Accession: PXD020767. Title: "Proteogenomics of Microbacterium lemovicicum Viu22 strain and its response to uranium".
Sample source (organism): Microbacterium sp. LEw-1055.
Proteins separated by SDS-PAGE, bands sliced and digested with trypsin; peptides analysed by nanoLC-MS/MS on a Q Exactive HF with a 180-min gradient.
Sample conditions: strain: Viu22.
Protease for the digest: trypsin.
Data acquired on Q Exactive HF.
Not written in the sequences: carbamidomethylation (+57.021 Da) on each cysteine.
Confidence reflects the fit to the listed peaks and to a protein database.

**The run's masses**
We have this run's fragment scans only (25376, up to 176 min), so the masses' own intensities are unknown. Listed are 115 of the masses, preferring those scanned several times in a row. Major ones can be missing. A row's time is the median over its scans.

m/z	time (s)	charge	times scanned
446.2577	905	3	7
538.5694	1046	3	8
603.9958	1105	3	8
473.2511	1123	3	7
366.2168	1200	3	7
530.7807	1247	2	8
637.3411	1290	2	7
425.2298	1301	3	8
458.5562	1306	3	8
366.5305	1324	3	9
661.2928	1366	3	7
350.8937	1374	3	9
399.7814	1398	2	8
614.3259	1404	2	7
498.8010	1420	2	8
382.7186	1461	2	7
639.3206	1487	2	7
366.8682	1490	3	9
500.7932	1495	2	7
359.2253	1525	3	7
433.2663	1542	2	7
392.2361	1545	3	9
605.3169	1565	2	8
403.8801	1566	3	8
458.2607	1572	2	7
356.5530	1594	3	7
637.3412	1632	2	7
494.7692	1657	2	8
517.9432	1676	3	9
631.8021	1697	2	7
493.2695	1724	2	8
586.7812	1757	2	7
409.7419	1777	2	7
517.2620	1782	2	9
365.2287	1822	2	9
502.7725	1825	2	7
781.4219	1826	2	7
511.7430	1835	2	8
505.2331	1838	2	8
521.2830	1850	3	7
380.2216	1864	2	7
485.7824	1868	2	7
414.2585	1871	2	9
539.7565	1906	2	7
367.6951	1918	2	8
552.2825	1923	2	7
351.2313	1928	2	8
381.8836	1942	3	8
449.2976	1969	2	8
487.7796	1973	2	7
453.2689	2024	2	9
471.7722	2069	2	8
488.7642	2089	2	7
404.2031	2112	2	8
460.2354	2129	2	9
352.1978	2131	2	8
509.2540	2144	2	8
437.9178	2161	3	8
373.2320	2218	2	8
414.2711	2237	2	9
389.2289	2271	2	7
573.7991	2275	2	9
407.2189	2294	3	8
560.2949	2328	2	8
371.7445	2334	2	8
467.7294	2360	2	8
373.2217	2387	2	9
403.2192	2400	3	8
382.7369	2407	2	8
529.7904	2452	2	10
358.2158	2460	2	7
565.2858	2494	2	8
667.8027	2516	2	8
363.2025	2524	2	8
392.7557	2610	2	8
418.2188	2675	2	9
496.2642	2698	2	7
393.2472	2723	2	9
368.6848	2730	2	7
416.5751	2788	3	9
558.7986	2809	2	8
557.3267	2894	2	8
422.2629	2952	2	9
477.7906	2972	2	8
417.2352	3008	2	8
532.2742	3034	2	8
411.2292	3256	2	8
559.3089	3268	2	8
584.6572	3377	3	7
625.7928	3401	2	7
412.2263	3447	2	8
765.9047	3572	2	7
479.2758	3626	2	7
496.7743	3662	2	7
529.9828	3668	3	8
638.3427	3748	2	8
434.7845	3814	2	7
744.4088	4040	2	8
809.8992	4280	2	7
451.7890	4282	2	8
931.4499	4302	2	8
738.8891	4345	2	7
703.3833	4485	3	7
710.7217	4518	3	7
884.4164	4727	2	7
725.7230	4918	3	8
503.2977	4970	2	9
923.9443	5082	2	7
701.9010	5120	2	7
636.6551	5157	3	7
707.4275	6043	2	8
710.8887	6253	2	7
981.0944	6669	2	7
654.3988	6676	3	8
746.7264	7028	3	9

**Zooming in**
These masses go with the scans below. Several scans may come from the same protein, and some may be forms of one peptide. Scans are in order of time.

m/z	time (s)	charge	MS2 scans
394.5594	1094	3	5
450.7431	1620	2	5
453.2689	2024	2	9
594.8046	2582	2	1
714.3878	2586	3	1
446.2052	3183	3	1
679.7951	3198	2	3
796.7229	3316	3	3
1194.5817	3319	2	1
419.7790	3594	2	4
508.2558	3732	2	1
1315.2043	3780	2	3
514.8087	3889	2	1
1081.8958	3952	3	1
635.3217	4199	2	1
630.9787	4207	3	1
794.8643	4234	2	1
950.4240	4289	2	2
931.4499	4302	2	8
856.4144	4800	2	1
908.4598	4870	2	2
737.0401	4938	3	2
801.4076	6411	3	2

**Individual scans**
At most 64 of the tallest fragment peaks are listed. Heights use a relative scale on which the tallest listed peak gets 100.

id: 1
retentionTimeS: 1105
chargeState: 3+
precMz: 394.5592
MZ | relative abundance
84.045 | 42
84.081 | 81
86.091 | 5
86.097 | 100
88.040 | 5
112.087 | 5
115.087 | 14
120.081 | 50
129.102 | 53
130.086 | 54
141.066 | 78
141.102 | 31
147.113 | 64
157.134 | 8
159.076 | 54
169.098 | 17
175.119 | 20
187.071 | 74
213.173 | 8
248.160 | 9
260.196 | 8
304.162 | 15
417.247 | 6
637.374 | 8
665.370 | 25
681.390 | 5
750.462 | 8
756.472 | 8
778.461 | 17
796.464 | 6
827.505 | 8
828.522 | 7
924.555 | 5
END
Peak assignments: y1 +K = 147.11, y2 +L = 260.20, y7 = 756.47, y8 +A = 827.51, y9 +P = 924.56, b2 +AD = 187.07, y1-H2O = 129.10, y1-NH3 = 130.09, a2 = 159.08, internal-AP-CO = 141.10, internal-AP = 169.10, immonium K-NH3 = 84.08, immonium L/I = 86.10, immonium D = 88.04, immonium R-NH3 = 112.09
First choice: ADAPASRPGVLK (very high)

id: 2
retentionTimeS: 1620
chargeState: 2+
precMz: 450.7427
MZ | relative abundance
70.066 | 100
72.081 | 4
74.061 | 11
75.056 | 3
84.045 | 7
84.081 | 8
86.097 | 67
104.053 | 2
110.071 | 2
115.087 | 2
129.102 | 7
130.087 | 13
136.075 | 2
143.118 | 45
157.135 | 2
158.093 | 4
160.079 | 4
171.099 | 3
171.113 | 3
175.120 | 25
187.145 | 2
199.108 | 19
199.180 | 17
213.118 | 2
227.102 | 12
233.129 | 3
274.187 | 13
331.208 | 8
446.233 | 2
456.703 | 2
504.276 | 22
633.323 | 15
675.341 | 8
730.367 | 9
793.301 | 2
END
Peak assignments: y1 +R = 175.12, y2 +V = 274.19, y4 +TE = 504.28, y5 +E = 633.32, y6 +P = 730.37, b2 +GI = 171.11, y1-NH3 = 158.09, a2 = 143.12, internal-PE-CO = 199.11, internal-PE = 227.10, immonium P = 70.07, immonium V = 72.08, immonium T = 74.06, immonium E-H2O = 84.05, immonium L/I = 86.10
First choice: GIPETEVR (very high)

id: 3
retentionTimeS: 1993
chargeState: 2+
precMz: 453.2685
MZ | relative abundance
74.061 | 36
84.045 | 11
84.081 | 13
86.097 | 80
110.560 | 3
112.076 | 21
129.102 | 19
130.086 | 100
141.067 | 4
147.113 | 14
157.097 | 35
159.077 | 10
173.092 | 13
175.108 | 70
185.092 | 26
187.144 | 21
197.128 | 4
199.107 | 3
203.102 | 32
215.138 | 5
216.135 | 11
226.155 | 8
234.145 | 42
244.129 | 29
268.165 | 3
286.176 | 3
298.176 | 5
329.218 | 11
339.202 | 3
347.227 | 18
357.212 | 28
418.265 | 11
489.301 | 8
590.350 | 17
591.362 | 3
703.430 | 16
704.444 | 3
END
Peak assignments: y1 +K = 147.11, y2 +S = 234.15, y3 +I = 347.23, y4 +A = 418.27, y5 +A = 489.30, y6 +T = 590.35, y7 +L = 703.43, b2 +TT = 203.10, y1-H2O = 129.10, y1-NH3 = 130.09, y2-H2O = 216.14, y3-H2O = 329.22, b2-H2O = 185.09, b3-H2O = 298.18, a1 = 74.06, a2 = 175.11, internal-TA = 173.09, internal-TL-CO = 187.14, internal-TL-H2O = 197.13, internal-TL = 215.14, internal-TAA = 244.13, internal-LTA-H2O = 268.17, internal-LTA = 286.18, internal-LTAA = 357.21, immonium K-NH3 = 84.08, immonium L/I = 86.10
First choice: TTLTAAISK (very high)
Protein: Elongation factor Tu (tuf, A0A147F023, Microbacterium testaceum)

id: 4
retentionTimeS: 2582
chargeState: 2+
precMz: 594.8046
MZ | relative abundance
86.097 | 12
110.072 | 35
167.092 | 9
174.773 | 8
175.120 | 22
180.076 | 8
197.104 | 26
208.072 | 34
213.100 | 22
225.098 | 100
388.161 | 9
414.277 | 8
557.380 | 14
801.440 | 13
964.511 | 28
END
Peak assignments: y1 +R = 175.12, y5 = 557.38, y7 +ED = 801.44, y8 +Y = 964.51, b2 +SH = 225.10, b3 +Y = 388.16, a2 = 197.10, immonium L/I = 86.10, immonium H = 110.07
First choice: SHYEDVLIGR (high)
Protein: Phosphate:nucleotide phosphotransferase (NS220_06680, A0A147EYC9, Microbacterium testaceum)

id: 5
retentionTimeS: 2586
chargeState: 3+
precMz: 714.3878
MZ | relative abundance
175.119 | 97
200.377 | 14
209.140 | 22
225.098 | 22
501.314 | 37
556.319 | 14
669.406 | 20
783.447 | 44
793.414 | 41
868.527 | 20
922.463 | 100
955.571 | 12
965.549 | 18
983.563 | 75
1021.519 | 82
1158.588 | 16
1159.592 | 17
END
Peak assignments: y1 +R = 175.12, y4 +TPK = 501.31, y6 +YE = 793.41, y7 +E = 922.46, y8 +V = 1021.52, y9 +H = 1158.59, b5 = 556.32, b6 +I = 669.41, b7 +N = 783.45, b9 +IS = 983.56, b9-H2O = 965.55, a9 = 955.57, internal-SH = 225.10, y9 13C = 1159.59
First choice: QRGITINISHVEYETPKR (very high)
Protein: Elongation factor Tu (tuf, A0A147F023, Microbacterium testaceum)

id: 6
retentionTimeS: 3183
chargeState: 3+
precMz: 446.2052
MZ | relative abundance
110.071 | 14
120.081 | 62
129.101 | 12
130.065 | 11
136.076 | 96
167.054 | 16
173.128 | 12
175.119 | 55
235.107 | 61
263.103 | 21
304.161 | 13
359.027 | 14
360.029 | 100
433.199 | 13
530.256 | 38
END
Peak assignments: y1 +R = 175.12, y2 +E = 304.16, y3 +E = 433.20, y4 +P = 530.26, b2 +DF = 263.10, a2 = 235.11, immonium F = 120.08
First choice: DFASIDSAPEER (high)
Protein: Elongation factor Tu (tuf, A0A147F023, Microbacterium testaceum)

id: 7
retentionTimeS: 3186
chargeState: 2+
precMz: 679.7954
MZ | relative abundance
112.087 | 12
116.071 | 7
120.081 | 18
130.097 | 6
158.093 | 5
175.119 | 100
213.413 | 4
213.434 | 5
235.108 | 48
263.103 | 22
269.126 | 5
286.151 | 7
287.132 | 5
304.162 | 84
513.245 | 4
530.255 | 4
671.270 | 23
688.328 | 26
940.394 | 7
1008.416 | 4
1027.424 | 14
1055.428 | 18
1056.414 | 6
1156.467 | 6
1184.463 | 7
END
Peak assignments: y1 +R = 175.12, y2 +E = 304.16, y4 +PE = 530.26, y6 +SA = 688.33, b2 +DF = 263.10, b6 = 671.27, b10 = 1055.43, b11 +E = 1184.46, y1-NH3 = 158.09, y2-H2O = 286.15, y2-NH3 = 287.13, y9-NH3 = 1008.42, a2 = 235.11, immonium R-NH3 = 112.09, immonium F = 120.08
First choice: DFASIDSAPEER and a sodium ion in place of a proton (+21.982 Da), position not fixed by the fragments (low)
Protein: Elongation factor Tu (tuf, A0A147F023, Microbacterium testaceum), if the peptide is right

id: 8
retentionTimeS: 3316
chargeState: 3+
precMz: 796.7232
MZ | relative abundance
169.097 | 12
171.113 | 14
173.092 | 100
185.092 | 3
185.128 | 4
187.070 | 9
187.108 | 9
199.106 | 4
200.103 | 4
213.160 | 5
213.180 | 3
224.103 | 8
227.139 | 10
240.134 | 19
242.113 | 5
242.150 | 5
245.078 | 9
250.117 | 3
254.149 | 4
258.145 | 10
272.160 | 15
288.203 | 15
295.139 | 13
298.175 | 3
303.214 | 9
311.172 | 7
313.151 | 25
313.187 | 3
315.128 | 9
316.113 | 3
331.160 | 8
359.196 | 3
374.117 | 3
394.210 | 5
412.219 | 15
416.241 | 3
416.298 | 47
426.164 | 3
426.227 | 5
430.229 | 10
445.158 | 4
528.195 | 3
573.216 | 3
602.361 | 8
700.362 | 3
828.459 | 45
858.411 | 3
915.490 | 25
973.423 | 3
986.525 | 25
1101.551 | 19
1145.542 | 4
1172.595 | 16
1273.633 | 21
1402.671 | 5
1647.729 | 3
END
Peak assignments: y2 +RK = 303.21, y3 +L = 416.30, y5 +AD = 602.36, y7 +PE = 828.46, y8 +S = 915.49, y9 +A = 986.53, y10 +D = 1101.55, y11 +A = 1172.60, y12 +T = 1273.63, y13 +E = 1402.67, b2 +TA = 173.09, b3 +V = 272.16, b4 +S = 359.20, b5 +A = 430.23, b3-H2O = 254.15, b5-H2O = 412.22, internal-VS-H2O = 169.10, internal-AV = 171.11, internal-SP = 185.09, internal-AI = 185.13, internal-AD = 187.07, internal-VS = 187.11, internal-GAA = 200.10, internal-AVS-H2O = 240.13, internal-AIG = 242.15, internal-DE = 245.08, internal-AVS = 258.15, internal-AIGA = 313.19, internal-GAAD = 315.13, internal-ADE = 316.11, internal-DEE = 374.12, internal-ADEE = 445.16
First choice: TAVSAIGAADEETADASPEADLRK (very high)

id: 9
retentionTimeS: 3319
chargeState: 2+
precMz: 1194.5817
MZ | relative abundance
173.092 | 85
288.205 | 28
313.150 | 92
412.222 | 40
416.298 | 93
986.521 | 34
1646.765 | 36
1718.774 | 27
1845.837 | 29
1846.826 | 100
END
Same neutral mass as scan 8, in a different charge state and at about the same time. Recurring here: scan 8's b2, y3 and y9.
Peak assignments: y3 +LRK = 416.30, y9 = 986.52, y15 = 1646.77, y18 +GAA = 1845.84, b2 +TA = 173.09, b5-H2O = 412.22
First choice: TAVSAIGAADEETADASPEADLRK (low)

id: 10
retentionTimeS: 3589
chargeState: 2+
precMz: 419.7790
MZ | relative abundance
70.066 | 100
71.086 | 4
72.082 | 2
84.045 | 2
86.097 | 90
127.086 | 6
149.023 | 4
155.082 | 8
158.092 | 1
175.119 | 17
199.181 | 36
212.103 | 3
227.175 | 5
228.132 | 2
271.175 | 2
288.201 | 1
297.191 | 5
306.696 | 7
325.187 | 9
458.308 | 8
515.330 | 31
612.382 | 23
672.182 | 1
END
Peak assignments: y1 +R = 175.12, y2 +I = 288.20, y4 +GL = 458.31, y5 +G = 515.33, y6 +P = 612.38, y6++ = 306.70, b2 +LL = 227.18, y1-NH3 = 158.09, y2-NH3 = 271.18, a2 = 199.18, internal-PG-CO = 127.09, internal-PG = 155.08, internal-PGG = 212.10, internal-GGL = 228.13, internal-LPGG = 325.19, immonium P = 70.07, immonium L/I = 86.10
First choice: LLPGGLIR (very high)
Protein: Phosphoribosylformylglycinamidine synthase subunit PurQ (purQ, A0A2T7WHC4, Microbacterium testaceum)

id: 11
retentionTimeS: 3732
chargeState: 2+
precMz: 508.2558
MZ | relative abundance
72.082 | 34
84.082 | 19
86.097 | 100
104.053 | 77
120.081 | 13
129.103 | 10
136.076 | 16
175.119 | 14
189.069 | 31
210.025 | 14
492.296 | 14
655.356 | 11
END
Peak assignments: y1 +R = 175.12, y4 +FLG = 492.30, y5 +Y = 655.36, b2 +MG = 189.07, immonium L/I = 86.10, immonium M = 104.05, immonium F = 120.08, immonium Y = 136.08
First choice: MGATYFLGR (very high)

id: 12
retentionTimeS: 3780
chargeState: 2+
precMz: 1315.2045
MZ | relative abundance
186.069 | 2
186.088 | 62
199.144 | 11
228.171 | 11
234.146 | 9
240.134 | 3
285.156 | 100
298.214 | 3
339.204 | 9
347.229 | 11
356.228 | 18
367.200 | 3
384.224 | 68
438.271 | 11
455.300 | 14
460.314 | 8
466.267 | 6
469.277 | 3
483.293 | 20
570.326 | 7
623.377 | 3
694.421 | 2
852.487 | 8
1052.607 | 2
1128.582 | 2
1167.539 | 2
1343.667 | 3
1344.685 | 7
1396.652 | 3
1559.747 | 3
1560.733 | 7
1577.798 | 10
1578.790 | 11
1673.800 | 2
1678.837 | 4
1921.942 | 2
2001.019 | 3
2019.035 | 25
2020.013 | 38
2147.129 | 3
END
Peak assignments: y2 +SK = 234.15, y3 +L = 347.23, y4 +I = 460.31, y5 +Y = 623.38, y6 +A = 694.42, y10 = 1128.58, y12 +TN = 1343.67, y14 +PH = 1577.80, y15 +T = 1678.84, y18 +GSV = 1921.94, y19 +P = 2019.04, y20 +K = 2147.13, b2 +GQ = 186.09, b3 +V = 285.16, b4 +V = 384.22, b5 +V = 483.29, b9 = 852.49, b11 +VT = 1052.61, y19-H2O = 2001.02, b4-NH3 = 367.20, b5-NH3 = 466.27, a4 = 356.23, a5 = 455.30, internal-VV = 199.14, internal-VK = 228.17, internal-VVV = 298.21, y14 13C = 1578.79
First choice: GQVVVKPGSVTPHTNFEGTAYILSK (very high)
Protein: Elongation factor Tu (tuf, A0A147F023, Microbacterium testaceum)

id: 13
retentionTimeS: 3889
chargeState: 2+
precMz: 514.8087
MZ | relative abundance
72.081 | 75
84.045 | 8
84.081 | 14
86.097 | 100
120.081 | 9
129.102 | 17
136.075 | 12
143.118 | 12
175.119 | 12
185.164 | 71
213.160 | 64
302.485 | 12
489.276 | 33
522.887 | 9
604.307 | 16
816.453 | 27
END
Peak assignments: y1 +R = 175.12, y5 = 489.28, y6 +D = 604.31, y8 +VI = 816.45, b2 +VL = 213.16, a2 = 185.16, immonium V = 72.08, immonium L/I = 86.10
First choice: VLVIDSLGGR (high)

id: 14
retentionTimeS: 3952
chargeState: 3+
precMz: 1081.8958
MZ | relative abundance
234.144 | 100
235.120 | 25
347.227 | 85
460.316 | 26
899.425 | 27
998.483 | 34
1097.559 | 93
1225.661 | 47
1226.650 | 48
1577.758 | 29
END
Relative to scan 12, this peptide measures about 614.27 Da heavier. Recurring here: scan 12's y2, y3 and y4. Moved by the same mass: scan 12's b3 to 899.43 (b8 here), b4 to 998.48 (b9 here), b5 to 1097.56 (b10 here).
Peak assignments: y2 +SK = 234.14, y3 +L = 347.23, y4 +I = 460.32, b8 = 899.43, b9 +V = 998.48, b10 +V = 1097.56, b11 +K = 1225.66, internal-PH = 235.12
First choice: DDVERGQVVVKPGSVTPHTNFEGTAYILSK (low)
Protein: Elongation factor Tu (tuf, A0A147F023, Microbacterium testaceum), if the peptide is right

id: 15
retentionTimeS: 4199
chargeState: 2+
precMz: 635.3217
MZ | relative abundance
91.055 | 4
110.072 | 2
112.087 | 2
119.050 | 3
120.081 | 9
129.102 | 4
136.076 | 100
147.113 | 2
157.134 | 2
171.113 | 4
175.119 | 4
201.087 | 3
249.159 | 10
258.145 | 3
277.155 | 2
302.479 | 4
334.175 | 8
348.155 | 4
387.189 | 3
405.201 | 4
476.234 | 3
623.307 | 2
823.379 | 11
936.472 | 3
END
Peak assignments: y1 +K = 147.11, y3 +EE = 405.20, y4 +A = 476.23, y5 +F = 623.31, y7 +AE = 823.38, y8 +I = 936.47, b2 +LG = 171.11, b3 +Y = 334.18, y1-H2O = 129.10, y2-H2O = 258.15, y3-H2O = 387.19, internal-AE = 201.09, internal-YI-CO = 249.16, internal-YI = 277.16, internal-AEF = 348.16, immonium F = 120.08, immonium Y = 136.08
First choice: LGYIAEFAEEK (very high)

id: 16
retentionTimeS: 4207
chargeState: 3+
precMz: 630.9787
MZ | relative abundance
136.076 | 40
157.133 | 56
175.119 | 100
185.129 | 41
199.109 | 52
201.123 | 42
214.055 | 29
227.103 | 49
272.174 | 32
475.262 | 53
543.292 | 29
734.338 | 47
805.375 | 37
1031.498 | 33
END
Peak assignments: y1 +R = 175.12, y5 = 475.26, y8 +GSD = 734.34, y9 +A = 805.38, b2 +AL = 185.13, a2 = 157.13, internal-EP-CO = 199.11, internal-EP = 227.10
First choice: ALAGFGLTEPEAGSDAGATR (high)
Protein: Acyl-CoA dehydrogenase family protein (PWF71_08530, A0AAJ5VE78, Microbacterium maritypicum)

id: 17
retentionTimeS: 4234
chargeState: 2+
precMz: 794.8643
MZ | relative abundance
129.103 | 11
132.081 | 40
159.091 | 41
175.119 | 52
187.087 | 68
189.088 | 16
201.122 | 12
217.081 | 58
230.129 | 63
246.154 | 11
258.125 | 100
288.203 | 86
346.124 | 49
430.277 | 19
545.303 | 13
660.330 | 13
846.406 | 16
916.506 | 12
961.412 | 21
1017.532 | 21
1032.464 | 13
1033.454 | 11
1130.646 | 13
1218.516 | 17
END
Peak assignments: y1 +R = 175.12, y2 +A = 246.15, y4 +AI = 430.28, y5 +D = 545.30, y6 +D = 660.33, y8 +AD = 846.41, y9 +D = 961.41, y10 +A = 1032.46, y12 +DA = 1218.52, b2 +AW = 258.13, a2 = 230.13, immonium W = 159.09
First choice: AWIDAADADDDAIAR (very high)

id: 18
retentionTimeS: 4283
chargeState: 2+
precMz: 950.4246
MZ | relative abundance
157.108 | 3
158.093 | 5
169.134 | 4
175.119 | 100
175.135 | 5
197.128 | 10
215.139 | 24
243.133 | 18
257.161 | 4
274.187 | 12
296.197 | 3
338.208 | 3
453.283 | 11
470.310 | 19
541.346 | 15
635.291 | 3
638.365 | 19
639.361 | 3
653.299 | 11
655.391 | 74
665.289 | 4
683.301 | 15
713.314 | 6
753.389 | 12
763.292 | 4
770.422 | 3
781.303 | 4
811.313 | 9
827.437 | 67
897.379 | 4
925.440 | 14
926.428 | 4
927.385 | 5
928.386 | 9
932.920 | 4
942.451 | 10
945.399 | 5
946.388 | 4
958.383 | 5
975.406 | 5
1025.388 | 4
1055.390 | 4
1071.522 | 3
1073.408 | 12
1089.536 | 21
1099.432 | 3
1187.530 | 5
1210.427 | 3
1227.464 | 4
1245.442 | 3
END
Peak assignments: y1 +R = 175.12, y2 +V = 274.19, y4 +PV = 470.31, y5 +A = 541.35, y6 +N = 655.39, y7 +D = 770.42, y8 +G = 827.44, y9 +D = 942.45, y10 +F = 1089.54, b2 +EL = 243.13, b7 = 811.31, b8 +F = 958.38, b9 +D = 1073.41, b11 +GD = 1245.44, y1-H2O = 157.11, y1-NH3 = 158.09, y2-NH3 = 257.16, y4-NH3 = 453.28, y6-NH3 = 638.37, y7-NH3 = 753.39, y9-NH3 = 925.44, y10-H2O = 1071.52, b3-H2O = 338.21, b9-H2O = 1055.39, b11-H2O = 1227.46, a2 = 215.14, internal-PV-CO = 169.13, internal-PV = 197.13, internal-PVV = 296.20
First choice: ELLSSQDFDGDNAPVVR plus a calcium ion in place of two protons (+37.947 Da), site not determined (high)
Protein: Elongation factor Tu (tuf, A0A147F023, Microbacterium testaceum)

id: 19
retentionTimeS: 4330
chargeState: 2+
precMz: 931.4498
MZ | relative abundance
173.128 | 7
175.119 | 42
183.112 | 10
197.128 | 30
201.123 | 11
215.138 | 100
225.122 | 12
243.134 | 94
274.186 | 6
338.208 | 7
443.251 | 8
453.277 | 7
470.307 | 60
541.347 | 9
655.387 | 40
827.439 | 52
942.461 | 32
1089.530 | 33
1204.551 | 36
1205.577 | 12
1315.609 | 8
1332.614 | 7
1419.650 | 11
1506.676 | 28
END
Compared with scan 18, this peptide measures about 37.95 Da lighter. Shared peaks include that scan's y1, y2, y4, y5, y6, y8, y9 and y10.
Peak assignments: y1 +R = 175.12, y2 +V = 274.19, y4 +PV = 470.31, y5 +A = 541.35, y6 +N = 655.39, y8 +GD = 827.44, y9 +D = 942.46, y10 +F = 1089.53, y11 +D = 1204.55, y12 +Q = 1332.61, y13 +S = 1419.65, y14 +S = 1506.68, b2 +EL = 243.13, b4 +LS = 443.25, y4-NH3 = 453.28, y12-NH3 = 1315.61, b2-H2O = 225.12, b3-H2O = 338.21, a2 = 215.14, internal-LS-CO = 173.13, internal-LS-H2O = 183.11, internal-PV = 197.13, internal-LS = 201.12
First choice: ELLSSQDFDGDNAPVVR (very high)
Protein: Elongation factor Tu (tuf, A0A147F023, Microbacterium testaceum)

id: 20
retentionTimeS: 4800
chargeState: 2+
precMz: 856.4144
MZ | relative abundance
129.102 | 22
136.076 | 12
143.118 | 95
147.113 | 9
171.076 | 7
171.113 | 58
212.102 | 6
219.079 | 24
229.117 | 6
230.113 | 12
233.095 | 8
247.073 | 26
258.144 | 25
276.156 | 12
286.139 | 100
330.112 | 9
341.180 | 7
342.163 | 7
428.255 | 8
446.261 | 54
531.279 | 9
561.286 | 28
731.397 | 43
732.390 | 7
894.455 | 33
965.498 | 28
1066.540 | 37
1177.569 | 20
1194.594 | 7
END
Peak assignments: y1 +K = 147.11, y2 +E = 276.16, y4 +GL = 446.26, y5 +D = 561.29, y7 +GL = 731.40, y8 +Y = 894.46, y9 +A = 965.50, y10 +T = 1066.54, y11 +Q = 1194.59, b2 +GI = 171.11, b3 +D = 286.14, y1-H2O = 129.10, y4-H2O = 428.26, y11-NH3 = 1177.57, a2 = 143.12, a3 = 258.14, internal-TQ-H2O = 212.10, internal-DM-CO = 219.08, internal-ID = 229.12, internal-TQ = 230.11, internal-MT = 233.10, internal-DM = 247.07, immonium Y = 136.08
First choice: GIDMTQTAYGLDGLEK (very high)

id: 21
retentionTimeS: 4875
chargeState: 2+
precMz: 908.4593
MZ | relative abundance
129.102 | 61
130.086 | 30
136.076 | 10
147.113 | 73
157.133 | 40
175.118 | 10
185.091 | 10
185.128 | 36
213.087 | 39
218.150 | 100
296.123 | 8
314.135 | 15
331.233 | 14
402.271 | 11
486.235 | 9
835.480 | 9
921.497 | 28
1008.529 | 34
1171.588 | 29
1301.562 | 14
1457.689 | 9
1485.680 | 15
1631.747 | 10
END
Peak assignments: nothing assigned
First choice: unassigned

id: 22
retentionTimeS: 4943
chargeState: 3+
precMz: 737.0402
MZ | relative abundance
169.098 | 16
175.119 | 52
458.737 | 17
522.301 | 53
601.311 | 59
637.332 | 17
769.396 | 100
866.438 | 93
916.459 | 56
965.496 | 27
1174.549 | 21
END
Peak assignments: y1 +R = 175.12, y4 +LYA = 522.30, y5 +D = 637.33, y8 +GTA = 866.44, y9 +V = 965.50, b5 = 601.31, b7 +PA = 769.40, b8 +F = 916.46, b8++ = 458.74, internal-AP = 169.10
First choice: RFAPEPAFAADAVGTADLYAR (high)

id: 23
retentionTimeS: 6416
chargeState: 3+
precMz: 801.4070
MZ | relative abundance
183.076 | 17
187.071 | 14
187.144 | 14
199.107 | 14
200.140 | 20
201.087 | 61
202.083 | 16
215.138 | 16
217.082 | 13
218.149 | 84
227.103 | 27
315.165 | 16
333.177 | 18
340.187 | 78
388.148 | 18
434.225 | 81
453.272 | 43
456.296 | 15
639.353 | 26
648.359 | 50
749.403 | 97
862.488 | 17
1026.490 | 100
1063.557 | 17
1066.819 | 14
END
Peak assignments: y2 +AK = 218.15, y3 +D = 333.18, y4 +T = 434.23, y6 +TI = 648.36, y7 +T = 749.40, y8 +L = 862.49, y10 +SN = 1063.56, b3 +LPE = 340.19, b4 +L = 453.27, b5 +W = 639.35, b10 = 1026.49, y2-H2O = 200.14, y3-H2O = 315.17, internal-AE-H2O = 183.08, internal-AD = 187.07, internal-LT-CO = 187.14, internal-PE-CO = 199.11, internal-AE = 201.09, internal-SN = 202.08, internal-LT = 215.14, internal-ES = 217.08, internal-PE = 227.10
First choice: LPELWGGSADLAESNLTTITDAK (very high)

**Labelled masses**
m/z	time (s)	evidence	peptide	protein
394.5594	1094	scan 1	ADAPASRPGVLK	-
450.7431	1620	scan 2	GIPETEVR	-
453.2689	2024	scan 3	TTLTAAISK	tuf
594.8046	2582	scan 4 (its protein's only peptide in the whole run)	SHYEDVLIGR	Phosphate:nucleotide phosphotransferase (A0A147EYC9) (rests on one peptide)
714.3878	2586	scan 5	QRGITINISHVEYETPKR	tuf
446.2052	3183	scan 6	DFASIDSAPEER	tuf
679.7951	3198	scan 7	DFASIDSAPEER + a sodium ion in place of a proton (+21.982 Da) (site open) (only a guess)	tuf, if the peptide is right
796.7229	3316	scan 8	TAVSAIGAADEETADASPEADLRK	-
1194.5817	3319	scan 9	TAVSAIGAADEETADASPEADLRK (uncertain)	-
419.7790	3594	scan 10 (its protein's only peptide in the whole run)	LLPGGLIR	purQ (rests on one peptide)
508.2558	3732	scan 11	MGATYFLGR	-
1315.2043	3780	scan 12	GQVVVKPGSVTPHTNFEGTAYILSK	tuf
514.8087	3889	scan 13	VLVIDSLGGR	-
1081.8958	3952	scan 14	DDVERGQVVVKPGSVTPHTNFEGTAYILSK (uncertain)	tuf, if the peptide is right
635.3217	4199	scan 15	LGYIAEFAEEK	-
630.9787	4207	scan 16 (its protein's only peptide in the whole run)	ALAGFGLTEPEAGSDAGATR	Acyl-CoA dehydrogenase family protein (A0AAJ5VE78) (rests on one peptide)
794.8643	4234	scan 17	AWIDAADADDDAIAR	-
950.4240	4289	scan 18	ELLSSQDFDGDNAPVVR and a calcium ion in place of two protons (+37.947 Da), position not fixed by the fragments	tuf
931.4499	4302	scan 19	ELLSSQDFDGDNAPVVR	tuf
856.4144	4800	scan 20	GIDMTQTAYGLDGLEK	-
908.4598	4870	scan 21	no label	-
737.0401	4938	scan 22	RFAPEPAFAADAVGTADLYAR	-
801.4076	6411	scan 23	LPELWGGSADLAESNLTTITDAK	-

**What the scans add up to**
- Scans 3, 5, 6, 12, 18 and 19: 5 peptides of Elongation factor Tu (tuf, A0A147F023, Microbacterium testaceum). These scans cover residues 26-34, 49-78, 159-175 and 293-317 of its 397 residues. Scans 7 and 14 may belong here too.